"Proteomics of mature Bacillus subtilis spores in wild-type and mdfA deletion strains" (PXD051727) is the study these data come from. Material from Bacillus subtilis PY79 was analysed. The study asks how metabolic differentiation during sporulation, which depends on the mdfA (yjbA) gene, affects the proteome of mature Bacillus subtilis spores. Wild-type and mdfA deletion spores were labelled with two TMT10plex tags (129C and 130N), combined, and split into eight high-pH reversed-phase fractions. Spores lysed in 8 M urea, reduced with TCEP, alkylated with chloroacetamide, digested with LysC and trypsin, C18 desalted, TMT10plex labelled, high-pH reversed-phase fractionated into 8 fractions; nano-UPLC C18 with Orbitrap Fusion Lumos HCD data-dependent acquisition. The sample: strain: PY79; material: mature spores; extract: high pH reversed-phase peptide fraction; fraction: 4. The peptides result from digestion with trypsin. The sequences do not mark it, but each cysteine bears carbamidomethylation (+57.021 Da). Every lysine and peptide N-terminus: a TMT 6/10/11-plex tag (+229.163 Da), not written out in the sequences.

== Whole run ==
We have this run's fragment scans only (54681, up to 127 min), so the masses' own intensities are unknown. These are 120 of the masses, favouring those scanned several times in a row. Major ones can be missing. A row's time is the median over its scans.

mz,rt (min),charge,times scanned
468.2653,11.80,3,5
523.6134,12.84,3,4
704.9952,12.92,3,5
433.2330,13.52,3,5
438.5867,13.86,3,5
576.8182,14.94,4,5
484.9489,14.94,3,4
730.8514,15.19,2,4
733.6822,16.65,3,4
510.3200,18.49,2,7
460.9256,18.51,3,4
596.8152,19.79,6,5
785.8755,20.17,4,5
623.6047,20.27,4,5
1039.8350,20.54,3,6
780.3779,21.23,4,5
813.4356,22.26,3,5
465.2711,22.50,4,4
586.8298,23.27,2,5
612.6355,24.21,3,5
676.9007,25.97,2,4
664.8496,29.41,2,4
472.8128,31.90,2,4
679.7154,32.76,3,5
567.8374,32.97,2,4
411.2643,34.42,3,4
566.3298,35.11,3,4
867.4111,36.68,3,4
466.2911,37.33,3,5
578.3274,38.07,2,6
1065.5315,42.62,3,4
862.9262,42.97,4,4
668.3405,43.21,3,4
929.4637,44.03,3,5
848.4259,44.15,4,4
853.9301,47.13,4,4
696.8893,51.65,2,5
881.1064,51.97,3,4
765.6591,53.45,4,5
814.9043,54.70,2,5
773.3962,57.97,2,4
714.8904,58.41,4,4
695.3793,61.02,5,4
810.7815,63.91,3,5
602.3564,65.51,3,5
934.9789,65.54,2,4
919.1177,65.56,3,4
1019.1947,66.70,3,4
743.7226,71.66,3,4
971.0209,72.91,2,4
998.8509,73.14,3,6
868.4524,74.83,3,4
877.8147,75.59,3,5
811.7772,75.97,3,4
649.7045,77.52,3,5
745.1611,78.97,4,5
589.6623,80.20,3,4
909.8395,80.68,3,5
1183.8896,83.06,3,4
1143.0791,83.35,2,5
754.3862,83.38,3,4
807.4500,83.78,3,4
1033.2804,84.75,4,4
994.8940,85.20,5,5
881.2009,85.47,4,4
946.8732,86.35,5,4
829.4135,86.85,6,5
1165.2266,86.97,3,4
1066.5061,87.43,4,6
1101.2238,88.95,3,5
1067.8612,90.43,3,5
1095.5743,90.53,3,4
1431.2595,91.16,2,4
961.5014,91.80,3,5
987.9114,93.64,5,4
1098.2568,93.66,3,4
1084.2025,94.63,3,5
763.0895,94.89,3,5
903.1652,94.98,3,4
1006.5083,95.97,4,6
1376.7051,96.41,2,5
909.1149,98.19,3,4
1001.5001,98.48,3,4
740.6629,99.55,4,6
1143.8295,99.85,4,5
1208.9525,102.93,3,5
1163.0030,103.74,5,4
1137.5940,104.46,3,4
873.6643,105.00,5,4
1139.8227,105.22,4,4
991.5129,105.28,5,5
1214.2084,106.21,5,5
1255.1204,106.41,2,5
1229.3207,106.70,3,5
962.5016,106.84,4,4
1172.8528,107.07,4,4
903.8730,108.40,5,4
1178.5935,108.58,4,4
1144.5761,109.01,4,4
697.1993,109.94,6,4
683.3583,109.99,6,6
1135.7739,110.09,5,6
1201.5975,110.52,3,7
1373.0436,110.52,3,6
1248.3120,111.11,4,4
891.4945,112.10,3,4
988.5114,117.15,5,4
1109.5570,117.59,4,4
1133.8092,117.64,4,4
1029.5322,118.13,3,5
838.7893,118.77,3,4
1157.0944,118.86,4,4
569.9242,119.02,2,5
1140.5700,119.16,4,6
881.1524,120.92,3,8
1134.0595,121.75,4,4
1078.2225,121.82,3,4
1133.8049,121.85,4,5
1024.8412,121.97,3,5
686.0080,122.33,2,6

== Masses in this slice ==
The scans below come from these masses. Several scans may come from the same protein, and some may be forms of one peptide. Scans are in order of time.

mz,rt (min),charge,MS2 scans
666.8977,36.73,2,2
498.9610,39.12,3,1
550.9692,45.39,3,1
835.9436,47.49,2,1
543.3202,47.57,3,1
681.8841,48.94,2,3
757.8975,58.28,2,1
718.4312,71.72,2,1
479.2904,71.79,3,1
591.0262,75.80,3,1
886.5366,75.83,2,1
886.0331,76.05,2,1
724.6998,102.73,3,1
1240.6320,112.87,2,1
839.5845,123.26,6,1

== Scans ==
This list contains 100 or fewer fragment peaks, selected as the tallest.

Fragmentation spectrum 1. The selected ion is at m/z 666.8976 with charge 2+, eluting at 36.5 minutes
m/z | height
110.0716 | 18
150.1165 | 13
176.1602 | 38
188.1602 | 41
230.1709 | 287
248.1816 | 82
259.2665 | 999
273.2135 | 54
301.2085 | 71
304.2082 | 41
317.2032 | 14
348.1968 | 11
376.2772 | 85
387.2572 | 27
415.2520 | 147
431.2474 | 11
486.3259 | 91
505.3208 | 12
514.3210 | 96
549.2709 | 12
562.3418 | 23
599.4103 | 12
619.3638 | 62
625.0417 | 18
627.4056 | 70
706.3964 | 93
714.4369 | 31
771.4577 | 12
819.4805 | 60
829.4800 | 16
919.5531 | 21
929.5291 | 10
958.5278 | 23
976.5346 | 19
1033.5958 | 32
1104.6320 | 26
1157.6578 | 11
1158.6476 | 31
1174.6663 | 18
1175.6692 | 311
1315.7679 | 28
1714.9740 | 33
Peptide: ANVLSGGEK (99%)
From: Uncharacterized ABC transporter ATP-binding protein YkpA (ykpA, O31716)
Peak assignments: 230.1709 (tag ion), 415.2520 (b2), 514.3210 (b3), 706.3964 (y5), 486.3259 (a3), 376.2772 (y1), 301.2085 (b1), 627.4056 (b4), 619.3638 (y4), 819.4805 (y6), 273.2135 (a1), 714.4369 (b5), 387.2572 (a2), 562.3418 (y3), 505.3208 (y2), 771.4577 (b6), 599.4103 (a4)

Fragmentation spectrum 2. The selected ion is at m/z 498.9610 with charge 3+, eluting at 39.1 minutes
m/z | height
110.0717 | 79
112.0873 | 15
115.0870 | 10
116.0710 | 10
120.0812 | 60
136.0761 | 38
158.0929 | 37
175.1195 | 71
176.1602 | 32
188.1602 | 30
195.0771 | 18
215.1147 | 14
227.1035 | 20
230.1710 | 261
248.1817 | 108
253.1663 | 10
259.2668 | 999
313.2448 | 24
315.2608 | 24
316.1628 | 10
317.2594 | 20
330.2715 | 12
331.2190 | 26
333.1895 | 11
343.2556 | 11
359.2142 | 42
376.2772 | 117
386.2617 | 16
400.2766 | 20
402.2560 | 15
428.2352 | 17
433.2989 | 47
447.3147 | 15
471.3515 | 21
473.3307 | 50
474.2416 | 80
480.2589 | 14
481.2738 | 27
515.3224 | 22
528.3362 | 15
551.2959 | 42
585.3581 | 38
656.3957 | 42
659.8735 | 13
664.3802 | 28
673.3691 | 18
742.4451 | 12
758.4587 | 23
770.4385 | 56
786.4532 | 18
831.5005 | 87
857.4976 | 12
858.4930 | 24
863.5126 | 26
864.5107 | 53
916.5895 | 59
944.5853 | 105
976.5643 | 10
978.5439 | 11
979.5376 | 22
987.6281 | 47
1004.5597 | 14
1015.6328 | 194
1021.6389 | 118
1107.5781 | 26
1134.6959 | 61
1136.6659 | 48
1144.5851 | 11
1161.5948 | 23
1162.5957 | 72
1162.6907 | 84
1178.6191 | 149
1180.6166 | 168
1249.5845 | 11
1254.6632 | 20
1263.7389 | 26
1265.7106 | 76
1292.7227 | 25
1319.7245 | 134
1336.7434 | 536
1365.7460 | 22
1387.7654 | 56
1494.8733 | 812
Peptide: EDKIAFTGR (99%)
From: Uncharacterized ABC transporter ATP-binding protein YkpA (ykpA, O31716)
Peak assignments: 1494.8733 (p), 230.1710 (tag ion), 1021.6389 (y7), 944.5853 (b4), 831.5005 (b3), 1162.6907 (b6), 474.2416 (b2), 175.1195 (y1), 1134.6959 (a6), 120.0812 (imm. F), 916.5895 (a4), 1136.6659 (y8), 551.2959 (y5), 359.2142 (b1), 158.0929 (y1-NH3), 664.3802 (y6), 331.2190 (a1), 1263.7389 (b7), 112.0873 (imm. R-NH3), 480.2589 (y4), 215.1147 (y2-NH3), 333.1895 (y3), 316.1628 (y3-NH3)

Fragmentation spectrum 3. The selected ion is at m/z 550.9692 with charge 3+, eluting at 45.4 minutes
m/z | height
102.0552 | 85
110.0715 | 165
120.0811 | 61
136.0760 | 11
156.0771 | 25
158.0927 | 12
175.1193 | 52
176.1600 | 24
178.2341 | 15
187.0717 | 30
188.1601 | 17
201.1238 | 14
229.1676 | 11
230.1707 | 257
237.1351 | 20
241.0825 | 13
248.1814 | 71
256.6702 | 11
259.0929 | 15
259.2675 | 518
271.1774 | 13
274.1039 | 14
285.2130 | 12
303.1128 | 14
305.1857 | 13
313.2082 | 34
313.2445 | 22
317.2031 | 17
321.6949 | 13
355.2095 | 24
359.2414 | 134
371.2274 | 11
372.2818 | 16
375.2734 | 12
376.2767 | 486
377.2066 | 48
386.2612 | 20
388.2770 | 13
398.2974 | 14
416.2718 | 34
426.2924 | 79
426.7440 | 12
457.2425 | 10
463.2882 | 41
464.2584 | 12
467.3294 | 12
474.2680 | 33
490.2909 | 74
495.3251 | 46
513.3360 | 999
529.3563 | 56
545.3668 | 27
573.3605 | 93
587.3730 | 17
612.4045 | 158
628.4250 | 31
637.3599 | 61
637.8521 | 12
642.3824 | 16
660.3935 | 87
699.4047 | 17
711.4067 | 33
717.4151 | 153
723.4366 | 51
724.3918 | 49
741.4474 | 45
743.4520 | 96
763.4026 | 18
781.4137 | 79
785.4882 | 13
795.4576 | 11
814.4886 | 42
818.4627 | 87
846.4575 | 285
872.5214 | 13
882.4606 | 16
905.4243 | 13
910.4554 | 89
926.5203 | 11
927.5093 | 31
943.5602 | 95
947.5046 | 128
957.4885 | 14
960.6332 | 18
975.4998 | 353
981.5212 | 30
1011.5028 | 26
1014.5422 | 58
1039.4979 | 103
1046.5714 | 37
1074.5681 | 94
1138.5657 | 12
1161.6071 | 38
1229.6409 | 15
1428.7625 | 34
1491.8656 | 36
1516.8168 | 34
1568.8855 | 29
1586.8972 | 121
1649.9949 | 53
Peptide: M[Oxidation]LFSGEEVHK (99%)
From: Uncharacterized ABC transporter ATP-binding protein YkpA (ykpA, O31716)
Peak assignments: 513.3360 (y2), 376.2767 (y1), 975.4998 (b7-CH4SO), 846.4575 (b6-CH4SO), 230.1707 (tag ion), 110.0715 (imm. H), 612.4045 (y3), 717.4151 (b5-CH4SO), 1039.4979 (b7), 1074.5681 (b8-CH4SO), 573.3605 (b3-CH4SO), 910.4554 (b6), 660.3935 (b4-CH4SO), 102.0552 (imm. E), 781.4137 (b5), 426.2924 (b2-CH4SO), 490.2909 (b2), 120.0811 (imm. F), 637.3599 (b3), 1014.5422 (y7), 723.4366 (y4-H2O), 724.3918 (b4), 377.2066 (b1), 495.3251 (y2-H2O), 741.4474 (y4), 1161.6071 (y8), 927.5093 (y6), 1011.5028 (a7), 763.4026 (b5-H2O), 882.4606 (a6), 274.1039 (internal SGE), 1138.5657 (b8), 426.7440 (y5-H2O(2+)), 637.8521 (y9(2+)), 464.2584 (y6(2+)), 371.2274 (y4(2+))

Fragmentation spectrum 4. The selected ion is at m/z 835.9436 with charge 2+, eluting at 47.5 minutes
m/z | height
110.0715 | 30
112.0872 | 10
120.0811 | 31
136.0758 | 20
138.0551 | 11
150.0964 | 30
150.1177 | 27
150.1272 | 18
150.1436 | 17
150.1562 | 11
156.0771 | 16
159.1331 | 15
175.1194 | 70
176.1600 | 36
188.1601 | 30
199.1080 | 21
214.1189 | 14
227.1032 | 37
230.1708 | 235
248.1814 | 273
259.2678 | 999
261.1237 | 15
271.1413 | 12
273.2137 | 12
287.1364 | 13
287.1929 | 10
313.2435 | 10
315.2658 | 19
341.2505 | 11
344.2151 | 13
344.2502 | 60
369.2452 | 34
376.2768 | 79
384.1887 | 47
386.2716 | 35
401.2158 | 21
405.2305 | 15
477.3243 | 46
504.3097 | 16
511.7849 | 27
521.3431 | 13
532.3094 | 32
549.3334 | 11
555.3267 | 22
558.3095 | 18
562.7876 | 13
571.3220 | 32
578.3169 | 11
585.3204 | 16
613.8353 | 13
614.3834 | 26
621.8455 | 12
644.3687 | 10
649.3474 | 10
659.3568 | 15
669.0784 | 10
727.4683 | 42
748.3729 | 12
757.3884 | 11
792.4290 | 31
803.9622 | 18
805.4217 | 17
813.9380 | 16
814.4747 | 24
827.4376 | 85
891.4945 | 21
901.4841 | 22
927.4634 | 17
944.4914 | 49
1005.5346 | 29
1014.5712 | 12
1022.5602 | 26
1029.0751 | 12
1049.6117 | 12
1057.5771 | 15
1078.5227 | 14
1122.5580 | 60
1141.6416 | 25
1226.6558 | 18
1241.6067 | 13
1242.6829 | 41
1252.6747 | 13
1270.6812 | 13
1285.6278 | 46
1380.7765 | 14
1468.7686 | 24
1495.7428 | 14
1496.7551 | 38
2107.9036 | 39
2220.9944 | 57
Peptide: RYPYVNFTPER (99%)
From: Uncharacterized ABC transporter ATP-binding protein YkpA (ykpA, O31716)
Peak assignments: 230.1708 (tag ion), 827.4376 (p-NH3(2+)), 175.1194 (y1), 1122.5580 (y9), 384.1887 (y3-NH3), 1285.6278 (y10), 1242.6829 (a8), 386.2716 (b1), 532.3094 (b2-NH3), 792.4290 (b4-NH3), 120.0811 (imm. F), 1005.5346 (b6-NH3), 511.7849 (b6(2+)), 1022.5602 (b6), 891.4945 (b5-NH3), 401.2158 (y3), 136.0758 (imm. Y), 585.3204 (b7(2+)), 1252.6747 (b8-H2O), 521.3431 (a2), 1270.6812 (b8), 287.1364 (y2-NH3), 549.3334 (b2), 112.0872 (imm. R-NH3)

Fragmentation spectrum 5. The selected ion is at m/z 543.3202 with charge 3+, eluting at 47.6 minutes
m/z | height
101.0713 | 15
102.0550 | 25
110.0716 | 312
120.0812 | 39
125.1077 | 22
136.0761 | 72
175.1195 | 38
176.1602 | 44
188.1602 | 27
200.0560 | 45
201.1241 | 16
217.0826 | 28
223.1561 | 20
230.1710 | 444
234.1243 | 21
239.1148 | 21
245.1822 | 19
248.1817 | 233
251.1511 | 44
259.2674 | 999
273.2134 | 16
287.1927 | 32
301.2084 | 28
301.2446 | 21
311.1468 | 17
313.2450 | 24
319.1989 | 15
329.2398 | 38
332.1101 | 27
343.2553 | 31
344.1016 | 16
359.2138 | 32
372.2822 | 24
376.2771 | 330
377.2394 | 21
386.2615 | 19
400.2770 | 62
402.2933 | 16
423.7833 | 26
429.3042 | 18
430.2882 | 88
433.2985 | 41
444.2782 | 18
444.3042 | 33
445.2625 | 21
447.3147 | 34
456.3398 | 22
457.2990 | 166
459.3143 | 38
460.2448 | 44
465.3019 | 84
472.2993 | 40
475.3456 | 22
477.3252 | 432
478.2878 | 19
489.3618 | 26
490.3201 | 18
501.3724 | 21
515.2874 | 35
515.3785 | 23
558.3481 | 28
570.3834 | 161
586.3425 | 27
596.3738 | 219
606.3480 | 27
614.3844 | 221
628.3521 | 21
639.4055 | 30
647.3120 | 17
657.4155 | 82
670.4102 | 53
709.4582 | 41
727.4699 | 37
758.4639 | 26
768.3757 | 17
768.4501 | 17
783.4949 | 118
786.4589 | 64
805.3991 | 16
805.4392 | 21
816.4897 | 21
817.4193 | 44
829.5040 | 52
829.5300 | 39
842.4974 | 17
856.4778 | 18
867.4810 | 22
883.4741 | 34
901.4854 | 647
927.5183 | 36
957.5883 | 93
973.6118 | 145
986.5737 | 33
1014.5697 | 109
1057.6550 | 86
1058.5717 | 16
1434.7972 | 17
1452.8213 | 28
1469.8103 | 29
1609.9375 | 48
Peptide: GLGISEDLHTK (99%)
From: Uncharacterized ABC transporter ATP-binding protein YkpA (ykpA, O31716)
Peak assignments: 901.4854 (b7), 230.1710 (tag ion), 477.3252 (y2), 376.2771 (y1), 110.0716 (imm. H), 614.3844 (y3), 596.3738 (y3-H2O), 457.2990 (b3), 570.3834 (b4), 1014.5697 (b8), 657.4155 (b5), 786.4589 (b6), 400.2770 (b2), 251.1511 (internal LH), 709.4582 (y4-H2O), 459.3143 (y2-H2O), 727.4699 (y4), 883.4741 (b7-H2O), 986.5737 (a8), 287.1927 (b1), 639.4055 (b5-H2O), 217.0826 (internal SE), 332.1101 (internal SED), 758.4639 (a6), 102.0550 (imm. E), 372.2822 (a2), 239.1148 (internal HT), 223.1561 (internal LH-CO), 429.3042 (a3), 768.4501 (b6-H2O), 842.4974 (y5), 201.1241 (internal IS), 1058.5717 (y7)

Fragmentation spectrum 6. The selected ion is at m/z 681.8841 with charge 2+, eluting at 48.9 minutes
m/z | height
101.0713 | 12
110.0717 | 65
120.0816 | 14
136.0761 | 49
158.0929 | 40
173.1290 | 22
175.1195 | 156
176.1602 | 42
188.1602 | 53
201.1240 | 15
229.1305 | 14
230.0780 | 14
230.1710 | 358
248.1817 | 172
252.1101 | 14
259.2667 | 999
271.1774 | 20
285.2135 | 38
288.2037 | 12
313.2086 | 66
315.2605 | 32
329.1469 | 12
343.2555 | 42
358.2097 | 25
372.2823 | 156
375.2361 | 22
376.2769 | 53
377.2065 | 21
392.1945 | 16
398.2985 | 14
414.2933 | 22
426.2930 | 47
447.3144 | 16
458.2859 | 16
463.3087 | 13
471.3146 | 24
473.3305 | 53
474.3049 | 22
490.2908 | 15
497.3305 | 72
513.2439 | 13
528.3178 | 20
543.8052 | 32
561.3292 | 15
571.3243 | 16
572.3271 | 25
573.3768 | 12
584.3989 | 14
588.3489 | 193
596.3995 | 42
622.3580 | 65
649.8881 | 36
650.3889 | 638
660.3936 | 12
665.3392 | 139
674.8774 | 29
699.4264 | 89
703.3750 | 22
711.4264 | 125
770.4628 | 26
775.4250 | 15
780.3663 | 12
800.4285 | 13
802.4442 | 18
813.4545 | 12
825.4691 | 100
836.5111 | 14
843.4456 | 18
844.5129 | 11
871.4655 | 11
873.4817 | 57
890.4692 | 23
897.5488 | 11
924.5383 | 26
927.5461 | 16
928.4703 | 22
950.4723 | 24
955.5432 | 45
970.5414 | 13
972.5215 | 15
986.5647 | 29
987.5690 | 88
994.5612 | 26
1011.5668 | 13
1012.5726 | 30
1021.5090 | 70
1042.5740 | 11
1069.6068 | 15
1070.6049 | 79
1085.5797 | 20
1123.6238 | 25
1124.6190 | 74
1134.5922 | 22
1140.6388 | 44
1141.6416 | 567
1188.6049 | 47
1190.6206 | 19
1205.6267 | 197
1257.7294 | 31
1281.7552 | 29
Peptide: M[Oxidation]IAVN[Deamidated]NVSLR (90%)
From: Uncharacterized ABC transporter ATP-binding protein YkpA (ykpA, O31716)
Peak assignments: 230.1710 (tag ion), 588.3489 (y5), 175.1195 (y1), 711.4264 (b5-CH4SO), 825.4691 (b6-CH4SO), 497.3305 (b3-CH4SO), 873.4817 (y8), 426.2930 (b2-CH4SO), 596.3995 (b4-CH4SO), 158.0929 (y1-NH3), 649.8881 (p-CH4SO(2+)), 986.5647 (y9), 924.5383 (b7-CH4SO), 358.2097 (y3-NH3), 474.3049 (y4), 375.2361 (y3), 703.3750 (y6), 377.2065 (b1), 271.1774 (y2-NH3), 802.4442 (y7), 571.3243 (y5-NH3), 775.4250 (b5), 561.3292 (b3), 490.2908 (b2), 1011.5668 (b8-CH4SO), 288.2037 (y2), 660.3936 (b4), 871.4655 (b6-H2O)

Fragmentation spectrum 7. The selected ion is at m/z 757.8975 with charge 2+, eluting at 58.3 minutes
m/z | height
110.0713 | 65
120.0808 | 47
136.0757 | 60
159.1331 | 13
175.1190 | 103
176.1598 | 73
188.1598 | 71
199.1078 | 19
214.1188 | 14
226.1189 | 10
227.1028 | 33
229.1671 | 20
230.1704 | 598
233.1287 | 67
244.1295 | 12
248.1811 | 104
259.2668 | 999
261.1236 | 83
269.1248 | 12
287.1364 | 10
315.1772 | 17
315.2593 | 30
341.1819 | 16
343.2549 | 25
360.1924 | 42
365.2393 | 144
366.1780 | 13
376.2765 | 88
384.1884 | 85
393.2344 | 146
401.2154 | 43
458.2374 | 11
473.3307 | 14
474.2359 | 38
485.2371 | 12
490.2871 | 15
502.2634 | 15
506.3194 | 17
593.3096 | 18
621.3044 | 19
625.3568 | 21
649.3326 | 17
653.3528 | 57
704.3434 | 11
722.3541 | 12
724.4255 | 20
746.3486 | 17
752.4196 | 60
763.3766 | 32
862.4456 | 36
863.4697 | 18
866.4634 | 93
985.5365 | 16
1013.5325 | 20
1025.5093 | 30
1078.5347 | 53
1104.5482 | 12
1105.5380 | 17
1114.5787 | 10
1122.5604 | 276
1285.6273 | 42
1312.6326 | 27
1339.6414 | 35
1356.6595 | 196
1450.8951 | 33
Compared with scan 4, this peptide measures about 156.09 Da lighter. The peaks in common include scan 4's y1, y3 and y9. Shifted by that mass: that scan's b2 to 393.2344 (b1 here), b6 to 866.4634 (b5 here), b8 to 1114.5787 (b7 here).
Peptide: YPYVNFTPER (99%)
From: Uncharacterized ABC transporter ATP-binding protein YkpA (ykpA, O31716)
Peak assignments: 230.1704 (tag ion), 1122.5604 (y9), 393.2344 (b1), 365.2393 (a1), 175.1190 (y1), 866.4634 (b5), 384.1884 (y3-NH3), 752.4196 (b4), 136.0757 (imm. Y), 653.3528 (b3), 120.0808 (imm. F), 401.2154 (y3), 360.1924 (internal PYV), 474.2359 (internal PYVN), 862.4456 (y7), 763.3766 (y6), 1025.5093 (y8), 625.3568 (a3), 724.4255 (a4), 1013.5325 (b6), 621.3044 (internal PYVNF), 649.3326 (y5), 1105.5380 (y9-NH3), 746.3486 (y6-NH3), 985.5365 (a6), 490.2871 (b2), 502.2634 (y4), 722.3541 (internal PYVNFT), 1104.5482 (y9-H2O), 485.2371 (y4-NH3), 1114.5787 (b7), 287.1364 (y2-NH3)

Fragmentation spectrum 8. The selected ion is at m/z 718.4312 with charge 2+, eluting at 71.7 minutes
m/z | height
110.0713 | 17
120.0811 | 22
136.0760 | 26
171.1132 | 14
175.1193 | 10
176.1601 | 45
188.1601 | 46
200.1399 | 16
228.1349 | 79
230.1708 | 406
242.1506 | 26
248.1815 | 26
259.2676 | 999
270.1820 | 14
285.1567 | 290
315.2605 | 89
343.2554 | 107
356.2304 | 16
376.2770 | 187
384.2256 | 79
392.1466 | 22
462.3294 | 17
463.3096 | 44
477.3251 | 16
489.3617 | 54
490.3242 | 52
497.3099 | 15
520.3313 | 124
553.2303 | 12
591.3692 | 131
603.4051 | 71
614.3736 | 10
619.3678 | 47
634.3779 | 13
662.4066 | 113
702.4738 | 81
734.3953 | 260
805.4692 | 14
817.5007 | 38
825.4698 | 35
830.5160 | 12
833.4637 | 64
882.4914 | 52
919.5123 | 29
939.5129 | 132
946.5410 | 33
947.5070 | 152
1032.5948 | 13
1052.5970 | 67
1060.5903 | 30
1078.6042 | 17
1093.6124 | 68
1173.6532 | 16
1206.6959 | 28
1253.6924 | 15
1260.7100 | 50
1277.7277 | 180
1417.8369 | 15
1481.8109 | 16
Peptide: LFEDVNIK (99%)
From: Uncharacterized ABC transporter ATP-binding protein YkpA (ykpA, O31716)
Peak assignments: 230.1708 (tag ion), 734.3953 (b4), 376.2770 (y1), 947.5070 (b6), 591.3692 (a3), 343.2554 (b1), 315.2605 (a1), 702.4738 (y4), 603.4051 (y3), 1093.6124 (y7), 833.4637 (b5), 489.3617 (y2), 490.3242 (b2), 619.3678 (b3), 817.5007 (y5), 946.5410 (y6), 1060.5903 (b7), 919.5123 (a6), 120.0811 (imm. F), 392.1466 (internal FED), 462.3294 (a2), 805.4692 (a5), 1032.5948 (a7)

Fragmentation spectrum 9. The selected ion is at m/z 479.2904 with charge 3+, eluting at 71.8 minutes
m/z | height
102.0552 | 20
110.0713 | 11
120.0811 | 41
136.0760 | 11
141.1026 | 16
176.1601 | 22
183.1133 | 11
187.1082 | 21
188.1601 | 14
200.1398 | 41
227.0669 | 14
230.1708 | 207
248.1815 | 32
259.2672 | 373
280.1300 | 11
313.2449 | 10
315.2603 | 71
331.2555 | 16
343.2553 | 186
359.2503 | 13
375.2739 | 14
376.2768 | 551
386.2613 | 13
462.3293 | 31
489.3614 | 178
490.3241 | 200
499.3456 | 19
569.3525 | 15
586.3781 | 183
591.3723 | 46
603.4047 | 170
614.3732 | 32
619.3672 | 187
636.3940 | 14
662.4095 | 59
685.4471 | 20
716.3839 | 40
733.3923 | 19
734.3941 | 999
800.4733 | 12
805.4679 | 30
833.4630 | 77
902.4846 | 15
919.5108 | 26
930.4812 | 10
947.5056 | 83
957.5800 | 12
The same neutral mass as scan 8, in a different charge state and at about the same time. Shared peaks include scan 8's b2, b3, b4, b5, b6, y1, y2 and y3.
Peptide: LFEDVNIK (99%)
From: Uncharacterized ABC transporter ATP-binding protein YkpA (ykpA, O31716)
Peak assignments: 734.3941 (b4), 376.2768 (y1), 230.1708 (tag ion), 490.3241 (b2), 619.3672 (b3), 343.2553 (b1), 586.3781 (y3-NH3), 489.3614 (y2), 603.4047 (y3), 947.5056 (b6), 833.4630 (b5), 315.2603 (a1), 591.3723 (a3), 120.0811 (imm. F), 716.3839 (b4-H2O), 462.3293 (a2), 805.4679 (a5), 919.5108 (a6), 685.4471 (y4-NH3), 102.0552 (imm. E), 359.2503 (y1-NH3), 800.4733 (y5-NH3), 930.4812 (b6-NH3)

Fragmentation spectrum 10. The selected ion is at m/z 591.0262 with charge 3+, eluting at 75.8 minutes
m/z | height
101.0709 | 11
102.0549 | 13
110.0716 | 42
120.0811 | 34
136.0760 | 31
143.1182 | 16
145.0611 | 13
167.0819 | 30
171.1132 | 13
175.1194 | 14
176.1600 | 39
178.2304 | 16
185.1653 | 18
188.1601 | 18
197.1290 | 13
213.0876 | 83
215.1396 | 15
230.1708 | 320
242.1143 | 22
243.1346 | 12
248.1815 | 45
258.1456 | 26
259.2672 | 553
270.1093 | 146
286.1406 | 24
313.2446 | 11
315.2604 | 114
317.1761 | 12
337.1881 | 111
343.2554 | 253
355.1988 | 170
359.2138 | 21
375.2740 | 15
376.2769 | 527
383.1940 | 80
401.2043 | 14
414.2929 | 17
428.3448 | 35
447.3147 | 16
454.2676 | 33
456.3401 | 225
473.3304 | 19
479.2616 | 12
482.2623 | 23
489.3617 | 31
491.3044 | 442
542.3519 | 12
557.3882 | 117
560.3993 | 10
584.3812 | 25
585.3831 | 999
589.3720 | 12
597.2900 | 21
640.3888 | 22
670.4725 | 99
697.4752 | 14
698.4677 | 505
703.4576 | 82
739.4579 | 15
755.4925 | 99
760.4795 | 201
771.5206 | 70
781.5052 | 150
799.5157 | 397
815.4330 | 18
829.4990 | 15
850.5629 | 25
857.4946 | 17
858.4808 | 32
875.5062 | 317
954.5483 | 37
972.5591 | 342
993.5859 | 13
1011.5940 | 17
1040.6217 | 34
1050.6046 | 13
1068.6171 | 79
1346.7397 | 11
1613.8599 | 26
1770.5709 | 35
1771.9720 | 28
Peptide: IIEITPN[Deamidated]GIVDK (99%)
From: Uncharacterized ABC transporter ATP-binding protein YkpA (ykpA, O31716)
Peak assignments: 585.3831 (b3), 376.2769 (y1), 698.4677 (b4), 491.3044 (y2), 799.5157 (b5), 972.5591 (y7), 230.1708 (tag ion), 875.5062 (y6), 343.2554 (b1), 456.3401 (b2), 760.4795 (y5), 781.5052 (b5-H2O), 270.1093 (internal PN[Deamidated]G), 557.3882 (a3), 315.2604 (a1), 670.4725 (a4), 213.0876 (internal PN[Deamidated]), 703.4576 (y4), 383.1940 (internal PN[Deamidated]GI), 1068.6171 (b8), 771.5206 (a5), 954.5483 (y7-H2O), 428.3448 (a2), 1040.6217 (a8), 858.4808 (y6-NH3), 286.1406 (internal N[Deamidated]GI), 482.2623 (internal PN[Deamidated]GIV), 597.2900 (internal PN[Deamidated]GIVD), 857.4946 (y6-H2O), 1011.5940 (b7), 143.1182 (internal GI-CO), 215.1396 (internal IT), 171.1132 (internal GI), 993.5859 (b7-H2O), 102.0549 (imm. E), 197.1290 (internal IT-H2O), 1050.6046 (b8-H2O), 243.1346 (internal IE)

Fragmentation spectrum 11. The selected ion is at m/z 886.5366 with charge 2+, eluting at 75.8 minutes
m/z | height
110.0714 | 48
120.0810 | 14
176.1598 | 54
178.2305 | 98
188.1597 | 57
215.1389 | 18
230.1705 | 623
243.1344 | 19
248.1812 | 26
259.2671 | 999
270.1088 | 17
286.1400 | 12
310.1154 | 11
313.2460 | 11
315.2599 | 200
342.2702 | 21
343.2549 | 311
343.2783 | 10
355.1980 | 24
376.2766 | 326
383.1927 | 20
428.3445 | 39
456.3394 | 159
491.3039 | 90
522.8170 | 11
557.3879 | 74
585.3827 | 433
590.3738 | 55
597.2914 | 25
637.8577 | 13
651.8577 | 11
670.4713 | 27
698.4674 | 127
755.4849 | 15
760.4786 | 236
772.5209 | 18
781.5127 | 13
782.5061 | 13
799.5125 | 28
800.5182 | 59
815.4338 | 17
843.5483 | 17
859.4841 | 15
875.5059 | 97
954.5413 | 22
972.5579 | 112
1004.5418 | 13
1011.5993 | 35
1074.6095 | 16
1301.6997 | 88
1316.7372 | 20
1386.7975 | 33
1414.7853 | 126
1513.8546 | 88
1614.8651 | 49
Peptide: IIEITPN[Deamidated]GIVDK via the M+1 peak (90%)
From: Uncharacterized ABC transporter ATP-binding protein YkpA (ykpA, O31716)
Peak assignments: 230.1705 (tag ion), 585.3827 (b3), 376.2766 (y1), 343.2549 (b1), 760.4786 (y5), 315.2599 (a1), 456.3394 (b2), 698.4674 (b4), 972.5579 (y7), 875.5059 (y6), 491.3039 (y2), 557.3879 (a3), 800.5182 (b5+i), 590.3738 (y3), 428.3445 (a2), 1011.5993 (b7), 799.5125 (b5), 670.4713 (a4), 597.2914 (internal PN[Deamidated]GIVD), 954.5413 (y7-H2O), 383.1927 (internal PN[Deamidated]GI), 243.1344 (internal IE), 215.1389 (internal IT), 270.1088 (internal PN[Deamidated]G), 286.1400 (internal N[Deamidated]GI)

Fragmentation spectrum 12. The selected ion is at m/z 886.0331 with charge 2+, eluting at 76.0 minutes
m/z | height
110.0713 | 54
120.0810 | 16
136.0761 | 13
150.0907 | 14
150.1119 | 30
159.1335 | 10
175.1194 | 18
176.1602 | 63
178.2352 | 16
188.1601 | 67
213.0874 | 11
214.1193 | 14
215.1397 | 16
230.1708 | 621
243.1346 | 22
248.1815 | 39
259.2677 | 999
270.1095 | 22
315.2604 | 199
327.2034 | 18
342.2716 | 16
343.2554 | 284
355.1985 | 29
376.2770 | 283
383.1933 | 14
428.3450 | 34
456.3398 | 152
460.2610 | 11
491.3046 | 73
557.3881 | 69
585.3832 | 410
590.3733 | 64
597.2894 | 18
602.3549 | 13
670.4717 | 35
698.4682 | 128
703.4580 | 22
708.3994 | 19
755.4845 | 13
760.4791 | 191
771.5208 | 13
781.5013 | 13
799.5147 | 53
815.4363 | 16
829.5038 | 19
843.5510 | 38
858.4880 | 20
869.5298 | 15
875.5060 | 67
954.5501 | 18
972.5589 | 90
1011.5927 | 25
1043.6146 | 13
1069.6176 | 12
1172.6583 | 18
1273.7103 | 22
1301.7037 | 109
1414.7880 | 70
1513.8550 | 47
The same neutral mass as scan 10, at another charge and at about the same time. Recurring here: scan 10's b5, b7, y1, y2, y4, y5, y6 and y7.
Peptide: IIEITPN[Deamidated]GIVDK (99%)
From: Uncharacterized ABC transporter ATP-binding protein YkpA (ykpA, O31716)
Peak assignments: 230.1708 (tag ion), 585.3832 (b3), 343.2554 (b1), 376.2770 (y1), 315.2604 (a1), 760.4791 (y5), 456.3398 (b2), 698.4682 (b4), 972.5589 (y7), 491.3046 (y2), 557.3881 (a3), 875.5060 (y6), 590.3733 (y3), 799.5147 (b5), 670.4717 (a4), 428.3450 (a2), 1011.5927 (b7), 243.1346 (internal IE), 703.4580 (y4), 270.1095 (internal PN[Deamidated]G), 858.4880 (y6-NH3), 597.2894 (internal PN[Deamidated]GIVD), 954.5501 (y7-H2O), 215.1397 (internal IT), 383.1933 (internal PN[Deamidated]GI), 771.5208 (a5), 781.5013 (b5-H2O), 213.0874 (internal PN[Deamidated])

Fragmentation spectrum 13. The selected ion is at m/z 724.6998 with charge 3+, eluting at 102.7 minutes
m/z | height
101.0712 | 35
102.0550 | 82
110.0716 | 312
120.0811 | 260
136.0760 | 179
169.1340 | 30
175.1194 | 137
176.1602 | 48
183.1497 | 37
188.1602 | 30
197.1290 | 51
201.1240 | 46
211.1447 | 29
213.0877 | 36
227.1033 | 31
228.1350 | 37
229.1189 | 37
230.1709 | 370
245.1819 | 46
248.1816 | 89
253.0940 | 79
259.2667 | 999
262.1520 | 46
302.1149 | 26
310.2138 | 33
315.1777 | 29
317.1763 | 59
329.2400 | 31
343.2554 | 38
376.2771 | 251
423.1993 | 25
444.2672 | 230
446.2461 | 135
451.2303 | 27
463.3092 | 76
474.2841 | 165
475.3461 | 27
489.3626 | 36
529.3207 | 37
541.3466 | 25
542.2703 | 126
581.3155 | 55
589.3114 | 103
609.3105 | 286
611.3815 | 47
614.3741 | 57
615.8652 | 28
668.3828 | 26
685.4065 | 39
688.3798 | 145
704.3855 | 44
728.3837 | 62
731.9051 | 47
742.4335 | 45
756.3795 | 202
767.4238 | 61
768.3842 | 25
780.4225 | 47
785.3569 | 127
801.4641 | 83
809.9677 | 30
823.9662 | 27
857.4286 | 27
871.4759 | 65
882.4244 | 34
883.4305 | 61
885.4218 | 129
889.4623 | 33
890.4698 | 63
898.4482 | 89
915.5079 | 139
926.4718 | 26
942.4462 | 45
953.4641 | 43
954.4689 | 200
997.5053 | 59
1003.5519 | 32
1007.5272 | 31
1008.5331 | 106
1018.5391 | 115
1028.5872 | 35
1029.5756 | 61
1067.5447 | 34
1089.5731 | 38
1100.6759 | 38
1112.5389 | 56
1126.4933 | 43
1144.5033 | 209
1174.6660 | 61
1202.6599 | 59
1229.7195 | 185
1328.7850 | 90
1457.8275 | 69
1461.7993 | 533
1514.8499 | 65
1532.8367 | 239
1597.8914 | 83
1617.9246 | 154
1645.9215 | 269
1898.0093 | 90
Peptide: SEYFEGSDLNLVDWLR (99%)
From: Uncharacterized ABC transporter ATP-binding protein YkpA (ykpA, O31716)
Peak assignments: 230.1709 (tag ion), 609.3105 (b3), 120.0811 (imm. F), 1144.5033 (b8), 756.3795 (b4), 136.0760 (imm. Y), 474.2841 (y3), 688.3798 (y5), 915.5079 (y7), 175.1194 (y1), 446.2461 (b2), 885.4218 (b5), 589.3114 (y4), 801.4641 (y6), 102.0550 (imm. E), 728.3837 (a4), 581.3155 (a3), 942.4462 (b6), 1126.4933 (b8-H2O), 1028.5872 (y8), 857.4286 (a5)

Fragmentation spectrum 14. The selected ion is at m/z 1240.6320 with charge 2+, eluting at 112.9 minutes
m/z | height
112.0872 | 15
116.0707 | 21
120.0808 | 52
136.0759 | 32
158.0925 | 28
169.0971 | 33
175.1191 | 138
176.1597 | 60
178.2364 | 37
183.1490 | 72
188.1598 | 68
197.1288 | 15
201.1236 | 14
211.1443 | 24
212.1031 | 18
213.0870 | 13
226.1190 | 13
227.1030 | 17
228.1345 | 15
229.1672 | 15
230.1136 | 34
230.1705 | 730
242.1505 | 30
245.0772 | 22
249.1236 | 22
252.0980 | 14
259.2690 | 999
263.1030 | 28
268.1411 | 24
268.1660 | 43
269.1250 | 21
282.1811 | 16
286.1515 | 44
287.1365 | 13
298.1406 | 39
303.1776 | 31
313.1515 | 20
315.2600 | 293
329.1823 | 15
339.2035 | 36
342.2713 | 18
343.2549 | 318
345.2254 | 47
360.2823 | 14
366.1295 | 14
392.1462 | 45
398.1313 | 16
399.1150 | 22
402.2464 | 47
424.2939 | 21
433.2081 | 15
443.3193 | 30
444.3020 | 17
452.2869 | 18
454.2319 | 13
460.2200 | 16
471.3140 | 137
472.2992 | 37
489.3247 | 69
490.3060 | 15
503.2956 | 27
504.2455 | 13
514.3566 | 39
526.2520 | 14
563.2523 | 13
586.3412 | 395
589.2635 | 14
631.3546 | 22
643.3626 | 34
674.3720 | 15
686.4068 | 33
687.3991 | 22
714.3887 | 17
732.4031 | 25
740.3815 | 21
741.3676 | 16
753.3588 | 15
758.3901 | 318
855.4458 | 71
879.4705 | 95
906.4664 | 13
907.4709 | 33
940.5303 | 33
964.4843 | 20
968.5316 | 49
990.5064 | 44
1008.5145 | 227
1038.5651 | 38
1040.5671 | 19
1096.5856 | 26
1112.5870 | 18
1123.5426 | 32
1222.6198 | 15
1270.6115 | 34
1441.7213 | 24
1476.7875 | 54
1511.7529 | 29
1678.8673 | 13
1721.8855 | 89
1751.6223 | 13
Peptide: no reliable match

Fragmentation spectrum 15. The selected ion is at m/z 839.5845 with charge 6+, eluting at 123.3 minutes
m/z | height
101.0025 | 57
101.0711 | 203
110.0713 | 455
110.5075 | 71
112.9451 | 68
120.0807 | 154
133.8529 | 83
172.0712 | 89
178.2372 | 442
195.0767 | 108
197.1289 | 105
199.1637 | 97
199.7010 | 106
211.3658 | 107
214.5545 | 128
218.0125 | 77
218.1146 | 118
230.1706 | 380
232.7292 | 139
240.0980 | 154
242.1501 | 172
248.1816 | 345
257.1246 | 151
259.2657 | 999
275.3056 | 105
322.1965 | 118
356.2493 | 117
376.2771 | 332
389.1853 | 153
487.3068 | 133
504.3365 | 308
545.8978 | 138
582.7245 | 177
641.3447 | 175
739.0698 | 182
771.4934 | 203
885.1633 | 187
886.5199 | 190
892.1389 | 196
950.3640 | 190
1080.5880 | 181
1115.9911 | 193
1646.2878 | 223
Peptide: unassigned

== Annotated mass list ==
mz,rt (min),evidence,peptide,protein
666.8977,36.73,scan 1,ANVLSGGEK,ykpA
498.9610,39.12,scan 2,EDKIAFTGR,ykpA
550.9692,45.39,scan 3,M[Oxidation]LFSGEEVHK,ykpA
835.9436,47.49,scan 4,RYPYVNFTPER,ykpA
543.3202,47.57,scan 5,GLGISEDLHTK,ykpA
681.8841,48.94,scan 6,M[Oxidation]IAVN[Deamidated]NVSLR,ykpA
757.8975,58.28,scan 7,YPYVNFTPER,ykpA
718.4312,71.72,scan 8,LFEDVNIK,ykpA
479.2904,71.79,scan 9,LFEDVNIK,ykpA
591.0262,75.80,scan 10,IIEITPN[Deamidated]GIVDK,ykpA
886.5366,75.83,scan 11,IIEITPN[Deamidated]GIVDK via the M+1 peak,ykpA
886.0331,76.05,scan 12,IIEITPN[Deamidated]GIVDK,ykpA
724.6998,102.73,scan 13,SEYFEGSDLNLVDWLR,ykpA
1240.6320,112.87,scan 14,unknown,-
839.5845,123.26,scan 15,unknown,-

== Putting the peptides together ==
- Scans 1, 2, 3, 4, 5, 6, 7, 8, 9, 10, 11, 12 and 13: 10 peptides of Uncharacterized ABC transporter ATP-binding protein YkpA (ykpA, O31716). These scans cover residues 1-10, 16-23, 141-151, 303-313, 345-353, 392-407, 426-435, 437-445 and 506-517 of its 540 residues.